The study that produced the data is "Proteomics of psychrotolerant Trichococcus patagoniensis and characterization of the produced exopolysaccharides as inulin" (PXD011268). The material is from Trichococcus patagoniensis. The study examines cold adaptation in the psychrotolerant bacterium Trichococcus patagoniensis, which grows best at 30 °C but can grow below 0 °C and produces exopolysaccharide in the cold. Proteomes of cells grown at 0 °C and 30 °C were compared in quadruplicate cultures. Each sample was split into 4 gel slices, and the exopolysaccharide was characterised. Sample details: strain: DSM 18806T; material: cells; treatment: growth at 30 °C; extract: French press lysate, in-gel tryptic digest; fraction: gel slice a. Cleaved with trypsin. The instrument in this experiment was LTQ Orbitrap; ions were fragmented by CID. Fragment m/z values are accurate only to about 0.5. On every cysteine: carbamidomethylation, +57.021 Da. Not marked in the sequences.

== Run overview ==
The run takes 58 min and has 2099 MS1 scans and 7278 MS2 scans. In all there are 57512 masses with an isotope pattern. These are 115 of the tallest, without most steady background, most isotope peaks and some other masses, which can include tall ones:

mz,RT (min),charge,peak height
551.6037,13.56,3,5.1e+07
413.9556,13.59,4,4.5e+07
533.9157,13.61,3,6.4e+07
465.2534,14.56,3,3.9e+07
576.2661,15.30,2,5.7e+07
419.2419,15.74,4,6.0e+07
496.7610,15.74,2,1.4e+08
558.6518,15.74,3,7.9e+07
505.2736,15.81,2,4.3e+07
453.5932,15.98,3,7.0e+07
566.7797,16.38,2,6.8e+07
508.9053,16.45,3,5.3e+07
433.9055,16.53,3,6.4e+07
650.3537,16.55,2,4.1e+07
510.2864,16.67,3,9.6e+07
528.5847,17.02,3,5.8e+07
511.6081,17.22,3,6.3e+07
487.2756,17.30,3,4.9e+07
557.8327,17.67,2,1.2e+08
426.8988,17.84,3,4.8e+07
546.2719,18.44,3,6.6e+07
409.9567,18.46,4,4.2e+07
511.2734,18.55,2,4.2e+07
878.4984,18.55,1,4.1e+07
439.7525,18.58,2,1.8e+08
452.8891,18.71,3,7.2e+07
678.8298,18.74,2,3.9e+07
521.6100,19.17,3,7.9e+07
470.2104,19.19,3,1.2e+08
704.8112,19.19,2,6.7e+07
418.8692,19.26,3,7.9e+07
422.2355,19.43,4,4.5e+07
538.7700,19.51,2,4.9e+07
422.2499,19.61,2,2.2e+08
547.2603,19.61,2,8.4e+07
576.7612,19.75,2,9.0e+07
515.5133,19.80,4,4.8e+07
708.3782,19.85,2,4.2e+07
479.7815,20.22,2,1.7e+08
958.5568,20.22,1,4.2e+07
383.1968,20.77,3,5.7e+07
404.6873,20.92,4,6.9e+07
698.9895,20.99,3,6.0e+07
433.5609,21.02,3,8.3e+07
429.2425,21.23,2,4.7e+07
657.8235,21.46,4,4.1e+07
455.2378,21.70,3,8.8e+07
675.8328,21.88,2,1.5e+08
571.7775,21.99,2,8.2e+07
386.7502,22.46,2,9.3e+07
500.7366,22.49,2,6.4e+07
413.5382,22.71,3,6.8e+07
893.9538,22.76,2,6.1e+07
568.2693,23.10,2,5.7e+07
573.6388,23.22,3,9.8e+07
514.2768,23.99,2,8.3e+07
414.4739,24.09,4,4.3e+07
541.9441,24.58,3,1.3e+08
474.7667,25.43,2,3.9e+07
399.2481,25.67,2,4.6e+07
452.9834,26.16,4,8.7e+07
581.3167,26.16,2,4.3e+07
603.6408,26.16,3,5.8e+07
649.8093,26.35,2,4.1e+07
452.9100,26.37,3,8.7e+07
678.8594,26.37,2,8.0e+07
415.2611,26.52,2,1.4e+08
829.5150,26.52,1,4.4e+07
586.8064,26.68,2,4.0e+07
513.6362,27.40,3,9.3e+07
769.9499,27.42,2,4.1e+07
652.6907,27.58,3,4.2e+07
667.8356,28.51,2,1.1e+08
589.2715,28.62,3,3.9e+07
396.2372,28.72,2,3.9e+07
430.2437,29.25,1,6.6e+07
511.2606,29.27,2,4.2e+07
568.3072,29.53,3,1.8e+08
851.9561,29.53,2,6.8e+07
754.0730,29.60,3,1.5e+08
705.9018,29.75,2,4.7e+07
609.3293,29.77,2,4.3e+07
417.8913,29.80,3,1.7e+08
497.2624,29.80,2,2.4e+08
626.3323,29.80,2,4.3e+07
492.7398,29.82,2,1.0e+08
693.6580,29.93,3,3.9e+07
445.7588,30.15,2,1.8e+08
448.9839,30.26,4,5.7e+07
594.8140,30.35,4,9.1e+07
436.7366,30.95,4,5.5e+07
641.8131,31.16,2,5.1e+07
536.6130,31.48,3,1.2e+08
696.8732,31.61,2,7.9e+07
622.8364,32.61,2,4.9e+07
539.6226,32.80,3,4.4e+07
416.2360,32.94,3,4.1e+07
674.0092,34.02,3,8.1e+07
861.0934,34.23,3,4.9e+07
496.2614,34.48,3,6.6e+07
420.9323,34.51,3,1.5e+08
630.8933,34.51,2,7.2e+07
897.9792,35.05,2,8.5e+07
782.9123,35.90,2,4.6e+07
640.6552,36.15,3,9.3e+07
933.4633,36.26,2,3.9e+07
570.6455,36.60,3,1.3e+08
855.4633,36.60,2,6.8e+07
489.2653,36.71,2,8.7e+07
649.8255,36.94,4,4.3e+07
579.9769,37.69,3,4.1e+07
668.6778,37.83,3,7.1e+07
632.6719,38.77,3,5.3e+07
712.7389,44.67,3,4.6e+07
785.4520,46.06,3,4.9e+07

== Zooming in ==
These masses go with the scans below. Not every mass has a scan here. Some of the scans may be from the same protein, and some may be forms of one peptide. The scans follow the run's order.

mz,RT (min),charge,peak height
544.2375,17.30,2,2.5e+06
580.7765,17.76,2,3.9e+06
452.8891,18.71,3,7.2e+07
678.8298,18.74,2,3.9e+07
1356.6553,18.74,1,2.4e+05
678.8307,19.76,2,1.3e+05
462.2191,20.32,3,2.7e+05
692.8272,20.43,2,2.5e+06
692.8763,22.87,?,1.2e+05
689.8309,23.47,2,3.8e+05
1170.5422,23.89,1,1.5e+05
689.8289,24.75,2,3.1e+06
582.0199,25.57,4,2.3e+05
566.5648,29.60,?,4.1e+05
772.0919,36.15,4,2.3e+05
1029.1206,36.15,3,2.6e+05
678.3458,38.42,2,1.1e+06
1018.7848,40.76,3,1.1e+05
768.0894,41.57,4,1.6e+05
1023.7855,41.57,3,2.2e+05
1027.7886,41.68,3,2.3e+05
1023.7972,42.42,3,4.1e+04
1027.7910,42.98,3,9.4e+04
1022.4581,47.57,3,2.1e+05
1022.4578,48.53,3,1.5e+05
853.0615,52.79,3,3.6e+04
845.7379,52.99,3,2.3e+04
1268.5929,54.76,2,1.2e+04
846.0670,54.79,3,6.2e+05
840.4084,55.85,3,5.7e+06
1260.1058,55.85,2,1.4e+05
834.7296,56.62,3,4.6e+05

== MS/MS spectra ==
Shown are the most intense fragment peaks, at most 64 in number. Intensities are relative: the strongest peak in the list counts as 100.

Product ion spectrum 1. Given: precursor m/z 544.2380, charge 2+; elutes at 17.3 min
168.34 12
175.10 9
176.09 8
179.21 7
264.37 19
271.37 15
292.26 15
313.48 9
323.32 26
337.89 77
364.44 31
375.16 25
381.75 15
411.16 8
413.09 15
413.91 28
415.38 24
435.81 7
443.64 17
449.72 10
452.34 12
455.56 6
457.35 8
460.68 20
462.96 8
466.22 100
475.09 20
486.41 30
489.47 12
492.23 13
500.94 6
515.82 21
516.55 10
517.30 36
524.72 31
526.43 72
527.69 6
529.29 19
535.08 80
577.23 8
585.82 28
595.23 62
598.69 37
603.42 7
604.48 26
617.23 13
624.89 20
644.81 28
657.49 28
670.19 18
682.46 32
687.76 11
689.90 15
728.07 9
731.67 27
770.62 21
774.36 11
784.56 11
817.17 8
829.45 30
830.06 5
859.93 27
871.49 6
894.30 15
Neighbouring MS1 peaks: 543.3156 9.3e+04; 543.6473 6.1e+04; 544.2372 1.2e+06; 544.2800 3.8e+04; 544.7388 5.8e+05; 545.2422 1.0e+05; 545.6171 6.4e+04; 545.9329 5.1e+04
Peptide: EEFSEQYR - high
Annotation: y1 = 175.10, y2 = 337.89, y3 = 466.22, y4 = 595.23, y5 = 682.46, y6 = 829.45, y6^2+ = 415.38, y4-18 = 577.23, b4-18 = 475.09, precursor-18^2+ = 535.08

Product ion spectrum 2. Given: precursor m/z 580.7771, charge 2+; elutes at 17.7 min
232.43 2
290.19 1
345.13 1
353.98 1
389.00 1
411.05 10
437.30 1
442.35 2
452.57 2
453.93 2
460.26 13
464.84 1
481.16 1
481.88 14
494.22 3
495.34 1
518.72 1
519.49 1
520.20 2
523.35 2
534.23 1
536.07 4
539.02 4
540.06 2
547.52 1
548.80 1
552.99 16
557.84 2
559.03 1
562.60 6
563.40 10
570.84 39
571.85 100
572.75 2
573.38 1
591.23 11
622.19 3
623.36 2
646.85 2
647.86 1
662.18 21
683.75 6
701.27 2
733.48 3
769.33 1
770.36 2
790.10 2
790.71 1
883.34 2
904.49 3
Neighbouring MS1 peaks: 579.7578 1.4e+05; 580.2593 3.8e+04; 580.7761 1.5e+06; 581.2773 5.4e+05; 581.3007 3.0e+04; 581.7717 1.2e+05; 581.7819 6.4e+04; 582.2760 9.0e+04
Peptide: QQNGAAMS(+27.99)LGR - high
Annotation: y4 = 460.26, y5 = 591.23, y6 = 662.18, y7 = 733.48, y9 = 904.49, b4-17 = 411.05, precursor-18^2+ = 571.85

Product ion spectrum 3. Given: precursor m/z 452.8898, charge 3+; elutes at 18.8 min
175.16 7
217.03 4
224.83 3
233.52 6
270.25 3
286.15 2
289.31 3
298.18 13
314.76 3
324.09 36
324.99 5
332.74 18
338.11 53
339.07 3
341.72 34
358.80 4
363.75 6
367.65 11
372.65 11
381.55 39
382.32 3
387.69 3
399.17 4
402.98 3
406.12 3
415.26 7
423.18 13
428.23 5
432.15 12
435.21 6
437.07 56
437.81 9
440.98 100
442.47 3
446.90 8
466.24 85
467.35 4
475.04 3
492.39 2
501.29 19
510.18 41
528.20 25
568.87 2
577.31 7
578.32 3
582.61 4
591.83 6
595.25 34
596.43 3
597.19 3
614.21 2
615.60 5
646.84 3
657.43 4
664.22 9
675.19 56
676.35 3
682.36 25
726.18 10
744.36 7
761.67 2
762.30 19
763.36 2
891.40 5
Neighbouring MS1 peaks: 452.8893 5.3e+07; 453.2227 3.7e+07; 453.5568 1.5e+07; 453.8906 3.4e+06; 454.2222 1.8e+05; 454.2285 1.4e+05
Compared with scan 1, the neutral mass is about 269.19 Da heavier. Recurring here: that scan's y1, y2, y3, y4 and y5.
Peptide: LREEFSEQYR - very high
Annotation: y1 = 175.16, y2 = 338.11, y3 = 466.24, y4 = 595.25, y4^2+ = 298.18, y5 = 682.36, y5^2+ = 341.72, b2 = 270.25, b3 = 399.17, b4 = 528.20, b5 = 675.19, b6 = 762.30, b6^2+ = 381.55, b7 = 891.40, b9^2+ = 591.83, y5-18 = 664.22, y5-18^2+ = 332.74, b6-18^2+ = 372.65, b8-18^2+ = 501.29, b8^2+ or b4-18 = 510.18, y3 M+1 = 467.35, y4 M+1 = 596.43, b5 M+1 = 676.35, b6 M+1 = 763.36

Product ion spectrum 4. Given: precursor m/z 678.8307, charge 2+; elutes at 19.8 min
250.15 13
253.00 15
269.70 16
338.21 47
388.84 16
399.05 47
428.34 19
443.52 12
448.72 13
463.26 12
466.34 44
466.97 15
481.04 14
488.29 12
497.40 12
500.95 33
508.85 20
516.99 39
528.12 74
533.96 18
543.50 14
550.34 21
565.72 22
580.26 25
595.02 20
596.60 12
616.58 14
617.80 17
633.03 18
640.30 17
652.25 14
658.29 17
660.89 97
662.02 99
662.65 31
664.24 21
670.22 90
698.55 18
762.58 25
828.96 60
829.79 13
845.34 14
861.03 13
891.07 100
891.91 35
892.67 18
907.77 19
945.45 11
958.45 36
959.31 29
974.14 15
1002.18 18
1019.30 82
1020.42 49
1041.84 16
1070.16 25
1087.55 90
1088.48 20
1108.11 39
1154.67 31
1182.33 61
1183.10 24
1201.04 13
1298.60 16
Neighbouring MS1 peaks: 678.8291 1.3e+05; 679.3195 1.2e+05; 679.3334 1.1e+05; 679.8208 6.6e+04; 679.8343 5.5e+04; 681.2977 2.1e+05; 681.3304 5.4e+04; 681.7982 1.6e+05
Same neutral mass as scan 3, in a different charge state. The peaks in common include that scan's b3, b4, y2, y3 and y4.
Peptide: LREEFSEQYR - very high
Annotation: y2 = 338.21, y3 = 466.34, y4 = 595.02, y7 = 958.45, y8 = 1087.55, b3 = 399.05, b4 = 528.12, b8 = 1019.30, b9 = 1182.33, y5-18 = 664.24, b2-17 = 253.00, b5-17 = 658.29, b8 M+1 = 1020.42, y8 M+1 = 1088.48

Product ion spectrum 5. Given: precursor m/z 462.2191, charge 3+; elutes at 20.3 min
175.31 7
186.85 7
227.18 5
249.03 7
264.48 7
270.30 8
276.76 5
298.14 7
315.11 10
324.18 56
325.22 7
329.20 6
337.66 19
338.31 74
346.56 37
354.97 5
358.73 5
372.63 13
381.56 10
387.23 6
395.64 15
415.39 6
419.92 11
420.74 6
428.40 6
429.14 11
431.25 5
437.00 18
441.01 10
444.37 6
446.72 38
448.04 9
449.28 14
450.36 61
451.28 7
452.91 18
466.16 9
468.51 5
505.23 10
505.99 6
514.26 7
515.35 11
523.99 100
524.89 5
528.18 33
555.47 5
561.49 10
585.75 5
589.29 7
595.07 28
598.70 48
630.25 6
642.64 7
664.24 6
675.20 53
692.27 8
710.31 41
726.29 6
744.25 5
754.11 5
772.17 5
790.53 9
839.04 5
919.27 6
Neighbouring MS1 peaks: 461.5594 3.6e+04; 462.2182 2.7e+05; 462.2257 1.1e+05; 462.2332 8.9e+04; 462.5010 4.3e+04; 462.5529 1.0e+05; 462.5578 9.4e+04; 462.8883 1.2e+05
Relative to scan 3, this peptide measures about 27.99 Da heavier. Recurring here: scan 3's b2, b4, b5, y3 and y4. Moved by the same mass, divided by the ion's charge: scan 3's b6 to 790.53, b6^2+ to 395.64, b7 to 919.27, y5 to 710.31.
Peptide: LREEFS(+27.99)EQYR - high
Annotation: y3 = 466.16, y4 = 595.07, y5 = 710.31, y6^2+ = 429.14, b2 = 270.30, b4 = 528.18, b5 = 675.20, b6 = 790.53, b6^2+ = 395.64, b7 = 919.27, b8^2+ = 523.99, y3-18 = 448.04, y3-17 = 449.28, b8-18^2+ = 515.35, b5^2+ or y2 = 338.31

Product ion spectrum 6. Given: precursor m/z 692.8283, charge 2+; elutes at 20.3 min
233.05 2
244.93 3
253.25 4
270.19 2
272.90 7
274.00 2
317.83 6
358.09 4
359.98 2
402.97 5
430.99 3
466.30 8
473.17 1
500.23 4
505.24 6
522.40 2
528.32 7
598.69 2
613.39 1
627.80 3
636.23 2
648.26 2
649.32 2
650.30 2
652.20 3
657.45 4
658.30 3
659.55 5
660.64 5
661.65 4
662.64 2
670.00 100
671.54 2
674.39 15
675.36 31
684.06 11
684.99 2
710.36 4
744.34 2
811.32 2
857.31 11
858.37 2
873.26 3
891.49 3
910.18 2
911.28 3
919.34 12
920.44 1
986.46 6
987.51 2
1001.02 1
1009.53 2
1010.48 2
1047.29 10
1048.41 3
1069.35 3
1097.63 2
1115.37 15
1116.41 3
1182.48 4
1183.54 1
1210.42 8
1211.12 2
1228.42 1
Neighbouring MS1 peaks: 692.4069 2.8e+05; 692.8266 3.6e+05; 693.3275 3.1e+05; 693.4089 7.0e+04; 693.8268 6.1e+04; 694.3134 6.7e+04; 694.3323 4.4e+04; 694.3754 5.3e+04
The same neutral mass as scan 5, in a different charge state and at about the same time. Recurring here: scan 5's b2, b4, b5, b7, y3 and y5.
Peptide: LREEFS(+27.99)EQYR - moderate
Annotation: y3 = 466.30, y5 = 710.36, y6 = 857.31, y7 = 986.46, y8 = 1115.37, b2 = 270.19, b4 = 528.32, b5 = 675.36, b7 = 919.34, b8 = 1047.29, b9 = 1210.42, b2-17 = 253.25, b5-18 = 657.45, a4 = 500.23, a9 = 1182.48, precursor-18^2+ = 684.06, y6 M+1 = 858.37, b7 M+1 = 920.44, y7 M+1 = 987.51, b8 M+1 = 1048.41, y8 M+1 = 1116.41

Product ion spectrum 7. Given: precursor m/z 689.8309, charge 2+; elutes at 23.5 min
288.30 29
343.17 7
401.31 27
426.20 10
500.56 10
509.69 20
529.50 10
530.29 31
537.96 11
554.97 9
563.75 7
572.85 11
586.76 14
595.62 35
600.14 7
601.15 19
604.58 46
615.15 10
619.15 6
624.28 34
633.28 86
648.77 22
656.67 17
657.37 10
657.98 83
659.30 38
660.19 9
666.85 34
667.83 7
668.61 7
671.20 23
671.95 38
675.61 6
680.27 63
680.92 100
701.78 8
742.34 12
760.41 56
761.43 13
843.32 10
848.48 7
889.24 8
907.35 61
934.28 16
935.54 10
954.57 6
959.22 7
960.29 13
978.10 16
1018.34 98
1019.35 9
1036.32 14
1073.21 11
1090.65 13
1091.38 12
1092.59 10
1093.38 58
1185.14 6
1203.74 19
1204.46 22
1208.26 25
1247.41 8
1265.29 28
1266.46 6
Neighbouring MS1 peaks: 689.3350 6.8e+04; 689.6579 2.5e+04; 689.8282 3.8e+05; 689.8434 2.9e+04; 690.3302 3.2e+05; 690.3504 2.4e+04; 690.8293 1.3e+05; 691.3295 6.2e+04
Peptide: IGDGT(+27.99)M(+15.99)TEEIIR - high
Annotation: y2 = 288.30, y3 = 401.31, y4 = 530.29, y5 = 659.30, y6 = 760.41, y7 = 907.35, y8 = 1036.32, y9 = 1093.38, y10 = 1208.26, y10^2+ = 604.58, y11 = 1265.29, y11^2+ = 633.28, b4 = 343.17, b6 = 619.15, b10 = 1091.38, b11 = 1204.46, y6-18 = 742.34, y7-18 = 889.24, y11-18 = 1247.41, b6-18 = 601.15, b9-18 = 960.29, precursor-18^2+ = 680.92, y5 M+1 = 660.19, y6 M+1 = 761.43, y11 M+1 = 1266.46

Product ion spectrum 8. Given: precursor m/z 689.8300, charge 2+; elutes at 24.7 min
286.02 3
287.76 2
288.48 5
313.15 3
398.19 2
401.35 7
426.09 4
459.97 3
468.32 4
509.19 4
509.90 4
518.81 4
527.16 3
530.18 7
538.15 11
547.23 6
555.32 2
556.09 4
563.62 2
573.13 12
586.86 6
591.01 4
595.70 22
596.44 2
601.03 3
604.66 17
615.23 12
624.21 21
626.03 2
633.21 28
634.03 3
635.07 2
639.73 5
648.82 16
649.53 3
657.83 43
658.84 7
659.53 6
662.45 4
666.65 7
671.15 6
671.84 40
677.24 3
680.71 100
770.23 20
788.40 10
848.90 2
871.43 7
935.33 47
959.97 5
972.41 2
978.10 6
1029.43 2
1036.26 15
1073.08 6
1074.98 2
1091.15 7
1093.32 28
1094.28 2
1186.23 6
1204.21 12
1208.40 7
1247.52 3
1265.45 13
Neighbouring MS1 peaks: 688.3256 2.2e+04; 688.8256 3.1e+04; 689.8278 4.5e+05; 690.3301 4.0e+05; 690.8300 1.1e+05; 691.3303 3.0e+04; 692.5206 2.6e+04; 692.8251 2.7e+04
Same precursor as scan 7. A modification may sit on another residue here, which would move the fragments between the two sites. Shared peaks include scan 7's y3, y4, y8, y9, y10, y10^2+, y11 and y11^2+.
Peptide: IGDGTM(+15.99)T(+27.99)EEIIR - high
Annotation: y3 = 401.35, y4 = 530.18, y6 = 788.40, y7 = 935.33, y8 = 1036.26, y8^2+ = 518.81, y9 = 1093.32, y9^2+ = 547.23, y10 = 1208.40, y10^2+ = 604.66, y11 = 1265.45, y11^2+ = 633.21, b3 = 286.02, b6 = 591.01, b9 = 978.10, b11 = 1204.21, y6-18 = 770.23, y9-18^2+ = 538.15, y10-18^2+ = 595.70, y11-18 = 1247.52, y11-18^2+ = 624.21, b5-18 = 426.09, b6-18 = 573.13, precursor-18^2+ = 680.71, y9 M+1 = 1094.28

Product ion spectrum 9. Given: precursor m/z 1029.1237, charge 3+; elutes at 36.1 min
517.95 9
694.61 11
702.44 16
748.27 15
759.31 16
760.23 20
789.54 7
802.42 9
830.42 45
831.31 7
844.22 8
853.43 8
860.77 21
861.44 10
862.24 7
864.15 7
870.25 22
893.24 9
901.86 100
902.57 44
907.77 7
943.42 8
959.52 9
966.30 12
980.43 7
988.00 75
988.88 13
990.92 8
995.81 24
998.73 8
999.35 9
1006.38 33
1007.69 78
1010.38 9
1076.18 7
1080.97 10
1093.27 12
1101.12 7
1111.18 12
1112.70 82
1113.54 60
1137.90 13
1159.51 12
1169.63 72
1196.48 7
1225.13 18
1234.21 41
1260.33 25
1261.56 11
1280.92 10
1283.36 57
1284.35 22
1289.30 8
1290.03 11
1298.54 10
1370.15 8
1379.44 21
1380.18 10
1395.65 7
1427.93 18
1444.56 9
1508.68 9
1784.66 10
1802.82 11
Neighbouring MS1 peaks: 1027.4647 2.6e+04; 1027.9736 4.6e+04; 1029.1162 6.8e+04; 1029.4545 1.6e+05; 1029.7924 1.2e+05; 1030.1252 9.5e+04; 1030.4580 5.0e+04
Peptide: TPEYQELYSGDPQW(+31.99)VTESIAGM(+15.99)AHDGR - high
Annotation: y6 = 702.44, y7 = 759.31, y8 = 830.42, y9 = 943.42, y11 = 1159.51, y12 = 1260.33, y14^2+ = 789.54, y15^2+ = 853.43, y16 = 1802.82, y16^2+ = 901.86, y17^2+ = 959.52, y18^2+ = 988.00, y20^2+ = 1112.70, y21^2+ = 1169.63, y22^2+ = 1234.21, y23^2+ = 1298.54, y24^2+ = 1379.44, y25^2+ = 1444.56, y26^3+ = 995.81, b6 = 748.27, b7 = 861.44, b11 = 1283.36, b13 = 1508.68, b14^2+ = 864.15, b24^2+ = 1370.15, b25^2+ = 1427.93, y22-18^2+ = 1225.13, b8-18 = 1006.38, y8 M+1 = 831.31, b11 M+1 = 1284.35

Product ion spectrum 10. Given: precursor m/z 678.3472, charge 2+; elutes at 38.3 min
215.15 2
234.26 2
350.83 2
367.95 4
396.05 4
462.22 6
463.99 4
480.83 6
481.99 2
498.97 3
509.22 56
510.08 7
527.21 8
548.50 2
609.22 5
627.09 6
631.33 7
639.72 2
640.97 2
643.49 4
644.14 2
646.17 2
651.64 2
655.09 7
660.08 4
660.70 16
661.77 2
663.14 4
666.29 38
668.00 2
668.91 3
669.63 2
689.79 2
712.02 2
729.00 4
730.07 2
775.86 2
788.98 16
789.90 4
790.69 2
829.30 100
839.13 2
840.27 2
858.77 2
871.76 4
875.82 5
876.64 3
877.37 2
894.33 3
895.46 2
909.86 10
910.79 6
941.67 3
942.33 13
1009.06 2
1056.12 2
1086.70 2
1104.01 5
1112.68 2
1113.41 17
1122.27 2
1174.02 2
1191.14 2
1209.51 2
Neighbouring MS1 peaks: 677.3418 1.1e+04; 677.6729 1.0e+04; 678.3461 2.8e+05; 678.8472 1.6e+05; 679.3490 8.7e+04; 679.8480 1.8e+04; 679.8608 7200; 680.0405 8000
Peptide: ELGNIYGFDISK - very high
Annotation: y4 = 462.22, y5 = 609.22, y6 = 666.29, y7 = 829.30, y8 = 942.33, y10 = 1113.41, b5 = 527.21, b8 = 894.33, b4-18 = 396.05, b5-18 = 509.22, b8 M+1 = 895.46

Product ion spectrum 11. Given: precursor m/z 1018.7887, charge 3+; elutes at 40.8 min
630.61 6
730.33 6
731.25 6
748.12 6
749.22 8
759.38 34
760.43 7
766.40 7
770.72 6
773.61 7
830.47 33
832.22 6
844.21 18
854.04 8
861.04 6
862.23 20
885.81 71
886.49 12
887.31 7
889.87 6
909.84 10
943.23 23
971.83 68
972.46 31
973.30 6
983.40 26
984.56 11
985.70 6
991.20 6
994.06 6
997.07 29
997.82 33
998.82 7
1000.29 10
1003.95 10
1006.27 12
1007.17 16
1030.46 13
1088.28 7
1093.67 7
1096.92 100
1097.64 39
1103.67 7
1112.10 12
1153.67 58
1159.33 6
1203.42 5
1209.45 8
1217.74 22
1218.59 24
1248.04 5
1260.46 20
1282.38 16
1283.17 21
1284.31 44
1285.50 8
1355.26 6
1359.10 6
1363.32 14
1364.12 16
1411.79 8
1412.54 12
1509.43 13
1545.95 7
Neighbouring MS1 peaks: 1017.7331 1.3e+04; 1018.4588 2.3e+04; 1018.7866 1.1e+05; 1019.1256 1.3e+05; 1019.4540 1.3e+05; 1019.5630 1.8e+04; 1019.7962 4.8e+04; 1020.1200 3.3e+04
Relative to scan 9, this peptide measures about 31.01 Da lighter. Shared peaks include scan 9's y7, y8, y11 and y12. Moved by the same mass, divided by the ion's charge: that scan's b25^2+ to 1412.54, y20^2+ to 1096.92, y21^2+ to 1153.67, y24^2+ to 1364.12.
Peptide: TPEYQ(+0.98)ELYSGDPQWVTESIAGM(+15.99)AHDGR - low / TPEYQELYSGDPQWVTESIAGM(+15.99)AHDGR via the M+1 peak - very low / TPEYQELYSGDPQ(+0.98)WVTESIAGM(+15.99)AHDGR - very low
Annotation for the leading candidate: y7 = 759.38, y8 = 830.47, y10 = 1030.46, y11 = 1159.33, y12 = 1260.46, y16^2+ = 885.81, y18^2+ = 971.83, y20^2+ = 1096.92, y21^2+ = 1153.67, y22^2+ = 1217.74, y23^2+ = 1282.38, y24^2+ = 1364.12, y24^3+ = 909.84, b6 = 749.22, b7 = 862.23, b11 = 1284.31, b13 = 1509.43, b25^2+ = 1412.54, b6-18 = 731.25, b7-18 = 844.21, b17-18^2+ = 1003.95, y9 or y17^2+ = 943.23, y7 M+1 = 760.43, b11 M+1 = 1285.50

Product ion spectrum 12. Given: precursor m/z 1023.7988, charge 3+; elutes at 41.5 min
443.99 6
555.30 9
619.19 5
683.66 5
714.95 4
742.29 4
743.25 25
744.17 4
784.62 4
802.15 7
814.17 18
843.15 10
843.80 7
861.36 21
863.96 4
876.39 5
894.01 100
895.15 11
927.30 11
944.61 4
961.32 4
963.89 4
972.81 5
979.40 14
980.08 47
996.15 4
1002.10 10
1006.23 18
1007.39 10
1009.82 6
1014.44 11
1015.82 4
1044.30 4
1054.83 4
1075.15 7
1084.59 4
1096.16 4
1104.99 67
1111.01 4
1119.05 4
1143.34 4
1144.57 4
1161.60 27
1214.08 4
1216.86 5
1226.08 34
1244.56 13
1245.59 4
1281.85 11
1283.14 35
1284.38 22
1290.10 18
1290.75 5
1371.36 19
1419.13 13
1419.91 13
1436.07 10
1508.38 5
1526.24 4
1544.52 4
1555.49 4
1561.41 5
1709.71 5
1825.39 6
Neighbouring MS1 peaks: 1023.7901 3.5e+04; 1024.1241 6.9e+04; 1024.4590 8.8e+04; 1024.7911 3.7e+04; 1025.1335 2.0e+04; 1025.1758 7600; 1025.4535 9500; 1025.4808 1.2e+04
Compared with scan 9, this peptide measures about 15.97 Da lighter. Shared peaks include that scan's b7, b11 and b14^2+. Moved by the same mass: scan 9's y7 to 743.25, y8 to 814.17, y9 to 927.30, y11 to 1143.34, y12 to 1244.56.
Peptide: TPEYQELYSGDPQW(+31.99)VTESIAGMAHDGR - high
Annotation: y5 = 555.30, y7 = 743.25, y8 = 814.17, y9 = 927.30, y10 = 1014.44, y11 = 1143.34, y12 = 1244.56, y16^2+ = 894.01, y18^2+ = 980.08, y20^2+ = 1104.99, y21^2+ = 1161.60, y22^2+ = 1226.08, y23^2+ = 1290.10, y24^2+ = 1371.36, y25^2+ = 1436.07, b5 = 619.19, b7 = 861.36, b11 = 1283.14, b14^2+ = 863.96, b16^2+ = 963.89, b7-18 = 843.15, b8-18 = 1006.23, b14-17 = 1709.71, y7 M+1 = 744.17, y12 M+1 = 1245.59

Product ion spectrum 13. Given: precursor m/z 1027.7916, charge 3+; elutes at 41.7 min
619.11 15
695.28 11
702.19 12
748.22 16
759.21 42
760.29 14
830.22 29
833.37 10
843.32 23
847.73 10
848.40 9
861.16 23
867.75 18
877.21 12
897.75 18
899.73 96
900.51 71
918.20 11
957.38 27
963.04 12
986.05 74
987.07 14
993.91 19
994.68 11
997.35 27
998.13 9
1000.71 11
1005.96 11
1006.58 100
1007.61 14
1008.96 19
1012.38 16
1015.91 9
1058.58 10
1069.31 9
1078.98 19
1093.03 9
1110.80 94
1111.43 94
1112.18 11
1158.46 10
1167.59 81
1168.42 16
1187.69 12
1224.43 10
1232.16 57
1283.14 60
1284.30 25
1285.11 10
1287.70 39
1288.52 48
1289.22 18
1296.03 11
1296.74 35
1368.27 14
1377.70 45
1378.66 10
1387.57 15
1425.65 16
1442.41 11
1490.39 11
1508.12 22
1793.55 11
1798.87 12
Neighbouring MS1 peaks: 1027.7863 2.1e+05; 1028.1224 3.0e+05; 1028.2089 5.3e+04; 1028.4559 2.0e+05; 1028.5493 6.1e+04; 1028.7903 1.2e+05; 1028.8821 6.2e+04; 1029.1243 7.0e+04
Relative to scan 9, the neutral mass is about 4.00 Da lighter. Recurring here: that scan's b6, b7, y6, y7 and y8. Shifted by that mass, divided by the ion's charge: scan 9's b24^2+ to 1368.27, b25^2+ to 1425.65, y16 to 1798.87, y16^2+ to 899.73, y17^2+ to 957.38.
Peptide: TPEYQELYSGDPQWVTES(+27.99)IAGM(+15.99)AHDGR - moderate / TPEYQELYSGDPQWVT(+27.99)ESIAGM(+15.99)AHDGR - very low
Annotation for the leading candidate: y6 = 702.19, y7 = 759.21, y8 = 830.22, y10 = 1058.58, y12 = 1288.52, y13 = 1387.57, y16 = 1798.87, y16^2+ = 899.73, y17^2+ = 957.38, y18^2+ = 986.05, y20^2+ = 1110.80, y21^2+ = 1167.59, y22^2+ = 1232.16, y23^2+ = 1296.03, y24^2+ = 1377.70, y25^2+ = 1442.41, b5 = 619.11, b6 = 748.22, b7 = 861.16, b9 = 1111.43, b14^2+ = 847.73, b15 = 1793.55, b15^2+ = 897.75, b17^2+ = 1012.38, b24^2+ = 1368.27, b25^2+ = 1425.65, b7-18 = 843.32, y7 M+1 = 760.29

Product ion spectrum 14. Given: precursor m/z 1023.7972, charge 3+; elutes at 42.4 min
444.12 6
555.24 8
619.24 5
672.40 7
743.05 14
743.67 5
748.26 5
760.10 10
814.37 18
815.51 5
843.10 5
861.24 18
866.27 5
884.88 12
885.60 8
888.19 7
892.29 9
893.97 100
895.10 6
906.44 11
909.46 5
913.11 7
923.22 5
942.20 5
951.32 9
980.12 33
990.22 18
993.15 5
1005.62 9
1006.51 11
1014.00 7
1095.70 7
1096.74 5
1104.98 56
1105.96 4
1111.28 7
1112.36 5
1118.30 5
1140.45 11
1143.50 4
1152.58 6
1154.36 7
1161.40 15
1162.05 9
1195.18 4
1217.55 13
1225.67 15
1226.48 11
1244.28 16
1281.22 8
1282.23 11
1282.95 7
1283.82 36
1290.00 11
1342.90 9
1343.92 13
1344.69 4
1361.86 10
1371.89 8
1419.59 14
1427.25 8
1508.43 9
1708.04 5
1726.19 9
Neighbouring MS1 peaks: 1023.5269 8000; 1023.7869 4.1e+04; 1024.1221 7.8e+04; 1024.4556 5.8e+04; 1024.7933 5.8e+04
The same precursor as scan 12. Shared peaks include scan 12's y8, y11, y12, y16^2+, y18^2+, y20^2+, y21^2+ and y23^2+.
Peptide: TPEYQELYSGDPQW(+31.99)VTESIAGMAHDGR - high
Annotation: y5 = 555.24, y7 = 743.05, y8 = 814.37, y11 = 1143.50, y12 = 1244.28, y13^2+ = 672.40, y16^2+ = 893.97, y17^2+ = 951.32, y18^2+ = 980.12, y20^2+ = 1104.98, y21^2+ = 1161.40, y23^2+ = 1290.00, y24^2+ = 1371.89, y26^3+ = 990.22, b5 = 619.24, b6 = 748.26, b7 = 861.24, b9 = 1111.28, b13 = 1508.43, b24^2+ = 1361.86, b25^2+ = 1419.59, y9-18 = 909.46, y16-18^2+ = 884.88, y21-18^2+ = 1152.58, y25-18^2+ = 1427.25, b8-18 = 1006.51, a10 = 1140.45, y8 M+1 = 815.51, b9 M+1 = 1112.36

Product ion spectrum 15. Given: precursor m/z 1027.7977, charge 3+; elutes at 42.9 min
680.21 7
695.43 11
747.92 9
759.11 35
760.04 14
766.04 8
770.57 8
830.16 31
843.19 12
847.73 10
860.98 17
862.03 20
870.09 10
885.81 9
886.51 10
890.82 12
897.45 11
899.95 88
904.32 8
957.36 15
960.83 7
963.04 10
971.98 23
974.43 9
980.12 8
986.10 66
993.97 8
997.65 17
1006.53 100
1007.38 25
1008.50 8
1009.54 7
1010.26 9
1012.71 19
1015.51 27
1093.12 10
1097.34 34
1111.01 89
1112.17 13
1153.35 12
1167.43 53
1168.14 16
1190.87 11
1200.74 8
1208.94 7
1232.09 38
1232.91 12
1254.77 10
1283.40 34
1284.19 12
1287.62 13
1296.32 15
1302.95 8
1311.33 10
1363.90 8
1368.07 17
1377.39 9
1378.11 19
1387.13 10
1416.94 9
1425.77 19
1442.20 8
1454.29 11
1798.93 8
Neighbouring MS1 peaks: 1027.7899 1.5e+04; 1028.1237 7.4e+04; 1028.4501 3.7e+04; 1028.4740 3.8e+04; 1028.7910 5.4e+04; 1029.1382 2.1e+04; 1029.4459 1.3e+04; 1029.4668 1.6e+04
Relative to scan 9, this peptide measures about 3.98 Da lighter. Recurring here: that scan's b6, b7, b11, y7 and y8. Shifted by that mass, divided by the ion's charge: that scan's b24^2+ to 1368.07, b25^2+ to 1425.77, y16^2+ to 899.95, y17^2+ to 957.36, y18^2+ to 986.10.
Peptide: TPEYQELYSGDPQWVTES(+27.99)IAGM(+15.99)AHDGR - low / TPEYQELYSGDPQWVT(+27.99)ESIAGM(+15.99)AHDGR - very low / TPEYQELYS(+27.99)GDPQWVTESIAGM(+15.99)AHDGR - very low
Annotation for the leading candidate: y7 = 759.11, y8 = 830.16, y16^2+ = 899.95, y17^2+ = 957.36, y18^2+ = 986.10, y20^2+ = 1111.01, y21^2+ = 1167.43, y22^2+ = 1232.09, y23^2+ = 1296.32, y24^2+ = 1377.39, y25^2+ = 1442.20, y26^3+ = 993.97, b6 = 747.92, b7 = 860.98, b10 = 1168.14, b11 = 1283.40, b14^2+ = 847.73, b15^2+ = 897.45, b17^2+ = 1012.71, b24^2+ = 1368.07, b25^2+ = 1425.77, b26^2+ = 1454.29, y16-18^2+ = 890.82, b7-18 = 843.19, b22-18^2+ = 1254.77, y7 M+1 = 760.04

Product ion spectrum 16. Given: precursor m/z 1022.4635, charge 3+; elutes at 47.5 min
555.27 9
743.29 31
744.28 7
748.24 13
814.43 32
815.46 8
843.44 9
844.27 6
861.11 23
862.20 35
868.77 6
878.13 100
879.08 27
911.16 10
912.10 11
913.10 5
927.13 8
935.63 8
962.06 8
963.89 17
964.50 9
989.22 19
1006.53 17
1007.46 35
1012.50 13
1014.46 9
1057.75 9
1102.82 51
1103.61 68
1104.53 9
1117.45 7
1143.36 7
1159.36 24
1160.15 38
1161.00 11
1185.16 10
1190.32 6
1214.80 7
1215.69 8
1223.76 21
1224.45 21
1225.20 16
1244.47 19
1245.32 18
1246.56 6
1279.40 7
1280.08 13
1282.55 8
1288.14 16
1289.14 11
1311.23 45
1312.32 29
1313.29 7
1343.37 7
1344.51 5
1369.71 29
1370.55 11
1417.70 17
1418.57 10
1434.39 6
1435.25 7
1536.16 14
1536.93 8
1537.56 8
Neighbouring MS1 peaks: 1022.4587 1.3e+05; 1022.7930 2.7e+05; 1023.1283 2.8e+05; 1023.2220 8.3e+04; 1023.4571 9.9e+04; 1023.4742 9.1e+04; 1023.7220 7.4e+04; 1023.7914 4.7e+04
Against scan 14, the neutral mass is about 4.00 Da lighter. The peaks in common include that scan's b6, b7, y5, y7, y8, y11 and y12. Shifted by that mass, divided by the ion's charge: that scan's b25^2+ to 1417.70, y20^2+ to 1102.82, y21^2+ to 1159.36, y23^2+ to 1288.14, y24^2+ to 1369.71.
Peptide: TPEYQELYS(+27.99)GDPQWVTESIAGMAHDGR - moderate
Annotation: y5 = 555.27, y7 = 743.29, y8 = 814.43, y10 = 1014.46, y11 = 1143.36, y12 = 1244.47, y13 = 1343.37, y16^2+ = 878.13, y17^2+ = 935.63, y18^2+ = 963.89, y20^2+ = 1102.82, y21^2+ = 1159.36, y22^2+ = 1223.76, y23^2+ = 1288.14, y24^2+ = 1369.71, b6 = 748.24, b7 = 861.11, b11 = 1311.23, b14^2+ = 862.20, b15^2+ = 911.16, b16^2+ = 962.06, b21^2+ = 1190.32, b25^2+ = 1417.70, y16-18^2+ = 868.77, y19-18^2+ = 1012.50, b19-18^2+ = 1117.45, b23-18^2+ = 1282.55, y7 M+1 = 744.28, y8 M+1 = 815.46, y12 M+1 = 1245.32, b11 M+1 = 1312.32, y13 M+1 = 1344.51

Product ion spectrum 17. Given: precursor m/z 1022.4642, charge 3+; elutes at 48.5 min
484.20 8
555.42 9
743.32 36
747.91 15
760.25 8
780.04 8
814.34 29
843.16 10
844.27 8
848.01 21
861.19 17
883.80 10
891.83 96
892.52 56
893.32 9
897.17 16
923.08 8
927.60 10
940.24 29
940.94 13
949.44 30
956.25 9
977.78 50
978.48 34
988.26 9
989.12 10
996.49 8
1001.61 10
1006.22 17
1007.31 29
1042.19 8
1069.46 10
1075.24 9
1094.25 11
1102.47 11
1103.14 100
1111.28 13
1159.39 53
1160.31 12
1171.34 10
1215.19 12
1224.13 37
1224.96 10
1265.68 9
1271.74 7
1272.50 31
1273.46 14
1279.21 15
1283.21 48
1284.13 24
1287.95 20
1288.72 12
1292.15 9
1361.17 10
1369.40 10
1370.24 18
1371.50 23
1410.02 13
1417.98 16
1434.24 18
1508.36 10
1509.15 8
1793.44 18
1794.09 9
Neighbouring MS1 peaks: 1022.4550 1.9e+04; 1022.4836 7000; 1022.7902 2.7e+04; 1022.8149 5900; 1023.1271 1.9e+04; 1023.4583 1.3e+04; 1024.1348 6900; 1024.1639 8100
Compared with scan 14, the neutral mass is about 4.00 Da lighter. Shared peaks include scan 14's b7, b9, b13, y7 and y8. Moved by the same mass, divided by the ion's charge: that scan's b25^2+ to 1417.98, y16^2+ to 891.83, y17^2+ to 949.44, y18^2+ to 977.78, y20^2+ to 1103.14.
Peptide: TPEYQELYSGDPQWVTES(+27.99)IAGMAHDGR - moderate / TPEYQELYSGDPQWVT(+27.99)ESIAGMAHDGR - very low
Annotation for the leading candidate: y4 = 484.20, y7 = 743.32, y8 = 814.34, y10 = 1042.19, y11 = 1171.34, y12 = 1272.50, y13 = 1371.50, y16^2+ = 891.83, y17^2+ = 949.44, y18^2+ = 977.78, y20^2+ = 1103.14, y21^2+ = 1159.39, y22^2+ = 1224.13, y23^2+ = 1287.95, y24^2+ = 1369.40, y25^2+ = 1434.24, b7 = 861.19, b9 = 1111.28, b13 = 1508.36, b14^2+ = 848.01, b15^2+ = 897.17, b25^2+ = 1417.98, b8-17 = 1007.31, y15^2+ or b7-18 = 843.16, y12 M+1 = 1273.46

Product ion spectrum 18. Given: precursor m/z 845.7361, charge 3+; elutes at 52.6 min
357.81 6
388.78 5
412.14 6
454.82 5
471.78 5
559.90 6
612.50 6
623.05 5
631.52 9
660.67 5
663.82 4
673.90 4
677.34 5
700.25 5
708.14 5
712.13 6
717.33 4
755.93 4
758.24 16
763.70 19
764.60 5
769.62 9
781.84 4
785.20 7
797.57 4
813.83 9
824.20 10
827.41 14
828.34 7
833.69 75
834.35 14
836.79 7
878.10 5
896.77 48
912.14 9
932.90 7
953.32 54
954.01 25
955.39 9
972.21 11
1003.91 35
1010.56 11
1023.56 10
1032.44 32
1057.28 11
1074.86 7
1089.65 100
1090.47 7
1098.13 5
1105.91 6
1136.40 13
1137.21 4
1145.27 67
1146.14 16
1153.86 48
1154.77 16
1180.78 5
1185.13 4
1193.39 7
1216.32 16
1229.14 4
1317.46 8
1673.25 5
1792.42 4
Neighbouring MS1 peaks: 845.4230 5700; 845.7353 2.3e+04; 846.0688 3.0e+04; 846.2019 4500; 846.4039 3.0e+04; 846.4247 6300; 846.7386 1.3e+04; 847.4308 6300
Peptide: DLENGTLTEETAQEIVDHFVM(+15.99)K - high
Annotation: y5 = 677.34, y10^2+ = 631.52, y12^2+ = 717.33, y13^2+ = 781.84, y15^2+ = 896.77, y16^2+ = 953.32, y17^2+ = 1003.91, y18^2+ = 1032.44, y19^2+ = 1089.65, y20^2+ = 1153.86, y18-18^2+ = 1023.56, y20-18^2+ = 1145.27, b8-17 = 827.41, b9-18 = 955.39, b15-18^2+ = 813.83, b8-17 M+1 = 828.34

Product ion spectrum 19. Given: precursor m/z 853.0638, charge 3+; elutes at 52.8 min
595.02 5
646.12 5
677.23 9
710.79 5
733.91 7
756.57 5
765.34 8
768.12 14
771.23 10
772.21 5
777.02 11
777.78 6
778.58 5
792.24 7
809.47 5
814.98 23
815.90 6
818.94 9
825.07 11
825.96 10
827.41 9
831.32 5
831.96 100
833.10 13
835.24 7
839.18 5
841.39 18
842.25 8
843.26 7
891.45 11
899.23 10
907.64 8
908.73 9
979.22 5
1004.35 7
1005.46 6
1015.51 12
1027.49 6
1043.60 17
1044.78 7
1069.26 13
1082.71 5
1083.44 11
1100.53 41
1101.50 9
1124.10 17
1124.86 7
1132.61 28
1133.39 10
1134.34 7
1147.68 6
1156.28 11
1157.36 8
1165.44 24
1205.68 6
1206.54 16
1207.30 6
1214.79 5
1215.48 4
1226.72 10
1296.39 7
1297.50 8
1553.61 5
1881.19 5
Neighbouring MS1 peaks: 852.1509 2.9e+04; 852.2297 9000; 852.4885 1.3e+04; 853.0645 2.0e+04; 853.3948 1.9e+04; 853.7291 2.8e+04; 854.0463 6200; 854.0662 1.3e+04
Compared with scan 18, the neutral mass is about 21.98 Da heavier. The peaks in common include scan 18's y5. Moved by the same mass, divided by the ion's charge: that scan's y18^2+ to 1043.60, y19^2+ to 1100.53.
Peptide: DLENGTLTEETAQEIVDHFVM(+15.99)K + a sodium ion in place of a proton (+21.982 Da) (site open) - high
Annotation: y5 = 677.23, y6 = 792.24, y7 = 891.45, y8 = 1004.35, y18^2+ = 1043.60, y19^2+ = 1100.53, y20^2+ = 1165.44, y21^3+ = 814.98, b12 = 1296.39, b14 = 1553.61, b19^2+ = 1083.44, b20^2+ = 1132.61, b8-17 = 827.41, b14-18^2+ = 768.12, b15-18^2+ = 825.07, y20^3+ or b14^2+ = 777.02

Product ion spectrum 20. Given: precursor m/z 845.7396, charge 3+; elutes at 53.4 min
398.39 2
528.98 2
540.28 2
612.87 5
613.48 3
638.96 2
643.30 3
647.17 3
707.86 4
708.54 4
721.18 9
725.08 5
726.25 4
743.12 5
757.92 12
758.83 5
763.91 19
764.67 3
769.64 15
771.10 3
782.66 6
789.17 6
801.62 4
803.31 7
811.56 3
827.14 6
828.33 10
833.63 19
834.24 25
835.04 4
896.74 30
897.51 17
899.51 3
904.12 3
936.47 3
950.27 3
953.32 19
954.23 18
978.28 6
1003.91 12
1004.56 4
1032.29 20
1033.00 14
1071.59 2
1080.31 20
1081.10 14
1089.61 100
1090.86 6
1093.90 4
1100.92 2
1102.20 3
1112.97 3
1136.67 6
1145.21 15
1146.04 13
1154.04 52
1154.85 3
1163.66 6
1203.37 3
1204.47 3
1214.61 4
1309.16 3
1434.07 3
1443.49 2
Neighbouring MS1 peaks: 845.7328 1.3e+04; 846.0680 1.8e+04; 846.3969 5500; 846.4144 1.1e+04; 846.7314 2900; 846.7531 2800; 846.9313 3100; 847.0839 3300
Same precursor as scan 18. Recurring here: scan 18's y15^2+, y16^2+, y17^2+, y18^2+, y19^2+ and y20^2+.
Peptide: DLENGTLTEETAQEIVDHFVM(+15.99)K - very high
Annotation: y4 = 540.28, y8 = 1004.56, y15^2+ = 896.74, y16^2+ = 953.32, y17^2+ = 1003.91, y18^2+ = 1032.29, y19^2+ = 1089.61, y20^2+ = 1154.04, y20-18^2+ = 1145.21, y20-18^3+ = 763.91

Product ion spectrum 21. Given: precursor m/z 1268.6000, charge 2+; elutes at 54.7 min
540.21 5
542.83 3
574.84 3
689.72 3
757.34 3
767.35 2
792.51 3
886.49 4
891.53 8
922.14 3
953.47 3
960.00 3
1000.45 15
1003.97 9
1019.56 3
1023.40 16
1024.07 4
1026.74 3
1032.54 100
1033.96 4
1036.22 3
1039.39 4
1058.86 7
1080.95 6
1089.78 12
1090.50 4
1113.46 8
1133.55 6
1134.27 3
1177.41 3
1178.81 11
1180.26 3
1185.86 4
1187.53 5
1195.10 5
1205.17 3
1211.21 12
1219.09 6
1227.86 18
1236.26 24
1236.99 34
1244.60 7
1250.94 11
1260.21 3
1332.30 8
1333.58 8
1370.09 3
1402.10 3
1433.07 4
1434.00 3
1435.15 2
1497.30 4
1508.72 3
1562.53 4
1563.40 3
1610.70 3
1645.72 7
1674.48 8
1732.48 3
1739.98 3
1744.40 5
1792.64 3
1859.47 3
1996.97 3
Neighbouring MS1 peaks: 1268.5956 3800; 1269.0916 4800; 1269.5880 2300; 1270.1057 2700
Against scan 20, this peptide measures about 0.99 Da heavier. The peaks in common include that scan's y4, y16^2+, y17^2+, y18^2+ and y19^2+.
Peptide: DLEN(+0.98)GTLTEETAQEIVDHFVM(+15.99)K - very high
Annotation: y4 = 540.21, y6 = 792.51, y7 = 891.53, y9 = 1133.55, y16^2+ = 953.47, y17^2+ = 1003.97, y18^2+ = 1032.54, y19^2+ = 1089.78, y21^2+ = 1211.21, b15 = 1645.72, b18 = 1996.97, y10-17 = 1244.60, y18-18^2+ = 1023.40, b11-17 = 1187.53, b20-17^2+ or b20-18^2+ = 1113.46

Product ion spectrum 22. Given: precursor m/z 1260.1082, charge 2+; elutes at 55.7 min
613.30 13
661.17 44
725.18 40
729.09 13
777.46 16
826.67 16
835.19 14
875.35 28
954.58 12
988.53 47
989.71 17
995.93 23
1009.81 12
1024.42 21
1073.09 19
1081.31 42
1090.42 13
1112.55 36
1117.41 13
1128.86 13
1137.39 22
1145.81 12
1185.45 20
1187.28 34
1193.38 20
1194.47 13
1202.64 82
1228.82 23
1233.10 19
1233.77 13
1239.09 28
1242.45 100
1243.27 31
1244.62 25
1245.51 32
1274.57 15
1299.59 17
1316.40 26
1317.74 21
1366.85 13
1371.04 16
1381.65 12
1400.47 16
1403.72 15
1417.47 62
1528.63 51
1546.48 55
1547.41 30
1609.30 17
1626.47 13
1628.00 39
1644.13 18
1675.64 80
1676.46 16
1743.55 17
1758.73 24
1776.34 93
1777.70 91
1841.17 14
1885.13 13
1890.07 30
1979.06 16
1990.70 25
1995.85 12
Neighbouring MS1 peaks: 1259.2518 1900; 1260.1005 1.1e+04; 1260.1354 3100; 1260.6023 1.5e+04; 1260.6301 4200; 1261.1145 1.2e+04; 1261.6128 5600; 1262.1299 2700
Relative to scan 18, this peptide measures about 15.98 Da lighter. Moved by the same mass, divided by the ion's charge: that scan's y5 to 661.17, y17^2+ to 995.93, y18^2+ to 1024.42, y19^2+ to 1081.31, y20^2+ to 1145.81.
Peptide: DLENGTLTEETAQEIVDHFVMK - very high
Annotation: y5 = 661.17, y7 = 875.35, y8 = 988.53, y9 = 1117.41, y10 = 1245.51, y11 = 1316.40, y12 = 1417.47, y13 = 1546.48, y14 = 1675.64, y16 = 1890.07, y17 = 1990.70, y17^2+ = 995.93, y18^2+ = 1024.42, y19^2+ = 1081.31, y20^2+ = 1145.81, y21^2+ = 1202.64, b12 = 1274.57, b16 = 1743.55, b18 = 1995.85, y11-17 = 1299.59, y12-17 = 1400.47, y15-18 = 1758.73, b7-18 = 725.18, b11-18 = 1185.45, b15-18 = 1626.47, y8 M+1 = 989.71, y13 M+1 = 1547.41, y14 M+1 = 1676.46

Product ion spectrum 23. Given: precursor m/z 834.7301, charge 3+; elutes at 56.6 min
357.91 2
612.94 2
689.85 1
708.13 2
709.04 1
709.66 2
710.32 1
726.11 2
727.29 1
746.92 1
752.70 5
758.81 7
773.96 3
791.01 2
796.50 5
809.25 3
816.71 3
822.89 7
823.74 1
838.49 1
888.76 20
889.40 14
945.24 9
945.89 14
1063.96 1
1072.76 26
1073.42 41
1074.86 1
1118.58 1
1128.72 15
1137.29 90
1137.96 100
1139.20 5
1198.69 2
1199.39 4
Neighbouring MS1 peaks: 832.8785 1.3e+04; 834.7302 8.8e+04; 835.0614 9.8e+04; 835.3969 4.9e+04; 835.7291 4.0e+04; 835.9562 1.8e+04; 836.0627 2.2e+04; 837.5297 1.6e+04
Peptide: DLEN(-17.03)GTLTEETAQEIVDHFVMK - low
Annotation: y13^2+ = 773.96, y15^2+ = 888.76, y16^2+ = 945.89, y19^2+ = 1073.42, y20^2+ = 1137.96, y20^3+ = 758.81, y21^3+ = 796.50, b7 = 726.11, b7-18 = 708.13, b8-18 = 809.25, y20-18^2+ or y20-17^2+ = 1128.72, b7-18 M+1 = 709.04, b7 M+1 = 727.29

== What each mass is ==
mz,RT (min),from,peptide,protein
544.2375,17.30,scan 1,EEFSEQYR,Formate acetyltransferase (A0A2T5IKY9)
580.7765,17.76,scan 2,QQNGAAMS(+27.99)LGR,Formate acetyltransferase (A0A2T5IKY9)
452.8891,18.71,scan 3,LREEFSEQYR,Formate acetyltransferase (A0A2T5IKY9)
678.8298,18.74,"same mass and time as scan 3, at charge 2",LREEFSEQYR,Formate acetyltransferase (A0A2T5IKY9)
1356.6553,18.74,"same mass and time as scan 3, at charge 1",LREEFSEQYR,Formate acetyltransferase (A0A2T5IKY9)
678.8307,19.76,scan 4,LREEFSEQYR,Formate acetyltransferase (A0A2T5IKY9)
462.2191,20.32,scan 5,LREEFS(+27.99)EQYR,Formate acetyltransferase (A0A2T5IKY9)
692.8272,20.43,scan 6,LREEFS(+27.99)EQYR (uncertain),"Formate acetyltransferase (A0A2T5IKY9), if the peptide is right"
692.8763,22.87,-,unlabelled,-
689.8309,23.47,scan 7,IGDGT(+27.99)M(+15.99)TEEIIR,Formate acetyltransferase (A0A2T5IKY9)
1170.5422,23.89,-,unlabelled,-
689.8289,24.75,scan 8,IGDGTM(+15.99)T(+27.99)EEIIR,Formate acetyltransferase (A0A2T5IKY9)
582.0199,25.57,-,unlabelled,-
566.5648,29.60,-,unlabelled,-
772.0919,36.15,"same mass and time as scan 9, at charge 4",TPEYQELYSGDPQW(+31.99)VTESIAGM(+15.99)AHDGR,Formate acetyltransferase (A0A2T5IKY9)
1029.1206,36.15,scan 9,TPEYQELYSGDPQW(+31.99)VTESIAGM(+15.99)AHDGR,Formate acetyltransferase (A0A2T5IKY9)
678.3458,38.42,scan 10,ELGNIYGFDISK,Formate acetyltransferase (A0A2T5IKY9)
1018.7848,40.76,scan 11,TPEYQ(+0.98)ELYSGDPQWVTESIAGM(+15.99)AHDGR (modification uncertain),Formate acetyltransferase (A0A2T5IKY9)
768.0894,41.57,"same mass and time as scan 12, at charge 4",TPEYQELYSGDPQW(+31.99)VTESIAGMAHDGR,Formate acetyltransferase (A0A2T5IKY9)
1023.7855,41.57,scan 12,TPEYQELYSGDPQW(+31.99)VTESIAGMAHDGR,Formate acetyltransferase (A0A2T5IKY9)
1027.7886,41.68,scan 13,TPEYQELYSGDPQWVTES(+27.99)IAGM(+15.99)AHDGR (site uncertain),Formate acetyltransferase (A0A2T5IKY9)
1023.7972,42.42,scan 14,TPEYQELYSGDPQW(+31.99)VTESIAGMAHDGR,Formate acetyltransferase (A0A2T5IKY9)
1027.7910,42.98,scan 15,TPEYQELYSGDPQWVTES(+27.99)IAGM(+15.99)AHDGR (site uncertain),Formate acetyltransferase (A0A2T5IKY9)
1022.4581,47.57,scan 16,TPEYQELYS(+27.99)GDPQWVTESIAGMAHDGR (uncertain),"Formate acetyltransferase (A0A2T5IKY9), if the peptide is right"
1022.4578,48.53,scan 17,TPEYQELYSGDPQWVTES(+27.99)IAGMAHDGR (site uncertain),Formate acetyltransferase (A0A2T5IKY9)
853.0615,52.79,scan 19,"DLENGTLTEETAQEIVDHFVM(+15.99)K, carrying a sodium ion in place of a proton (+21.982 Da) at an undetermined site",Formate acetyltransferase (A0A2T5IKY9)
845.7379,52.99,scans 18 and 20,DLENGTLTEETAQEIVDHFVM(+15.99)K,Formate acetyltransferase (A0A2T5IKY9)
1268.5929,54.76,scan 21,DLEN(+0.98)GTLTEETAQEIVDHFVM(+15.99)K,Formate acetyltransferase (A0A2T5IKY9)
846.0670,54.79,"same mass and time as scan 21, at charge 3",DLEN(+0.98)GTLTEETAQEIVDHFVM(+15.99)K,Formate acetyltransferase (A0A2T5IKY9)
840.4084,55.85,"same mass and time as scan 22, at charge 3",DLENGTLTEETAQEIVDHFVMK,Formate acetyltransferase (A0A2T5IKY9)
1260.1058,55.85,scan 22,DLENGTLTEETAQEIVDHFVMK,Formate acetyltransferase (A0A2T5IKY9)
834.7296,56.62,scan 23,DLEN(-17.03)GTLTEETAQEIVDHFVMK (only a guess),"Formate acetyltransferase (A0A2T5IKY9), if the peptide is right"

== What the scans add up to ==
- Scans 1, 2, 3, 4, 5, 7, 8, 9, 10, 11, 12, 13, 14, 15, 17, 18, 19, 20, 21 and 22: 7 peptides of Formate acetyltransferase (C8U37_10827, A0A2T5IKY9). These scans cover residues 196-217, 224-235, 257-267, 279-300 and 309-335 of its 742 residues. Scans 6, 16 and 23 may belong here too.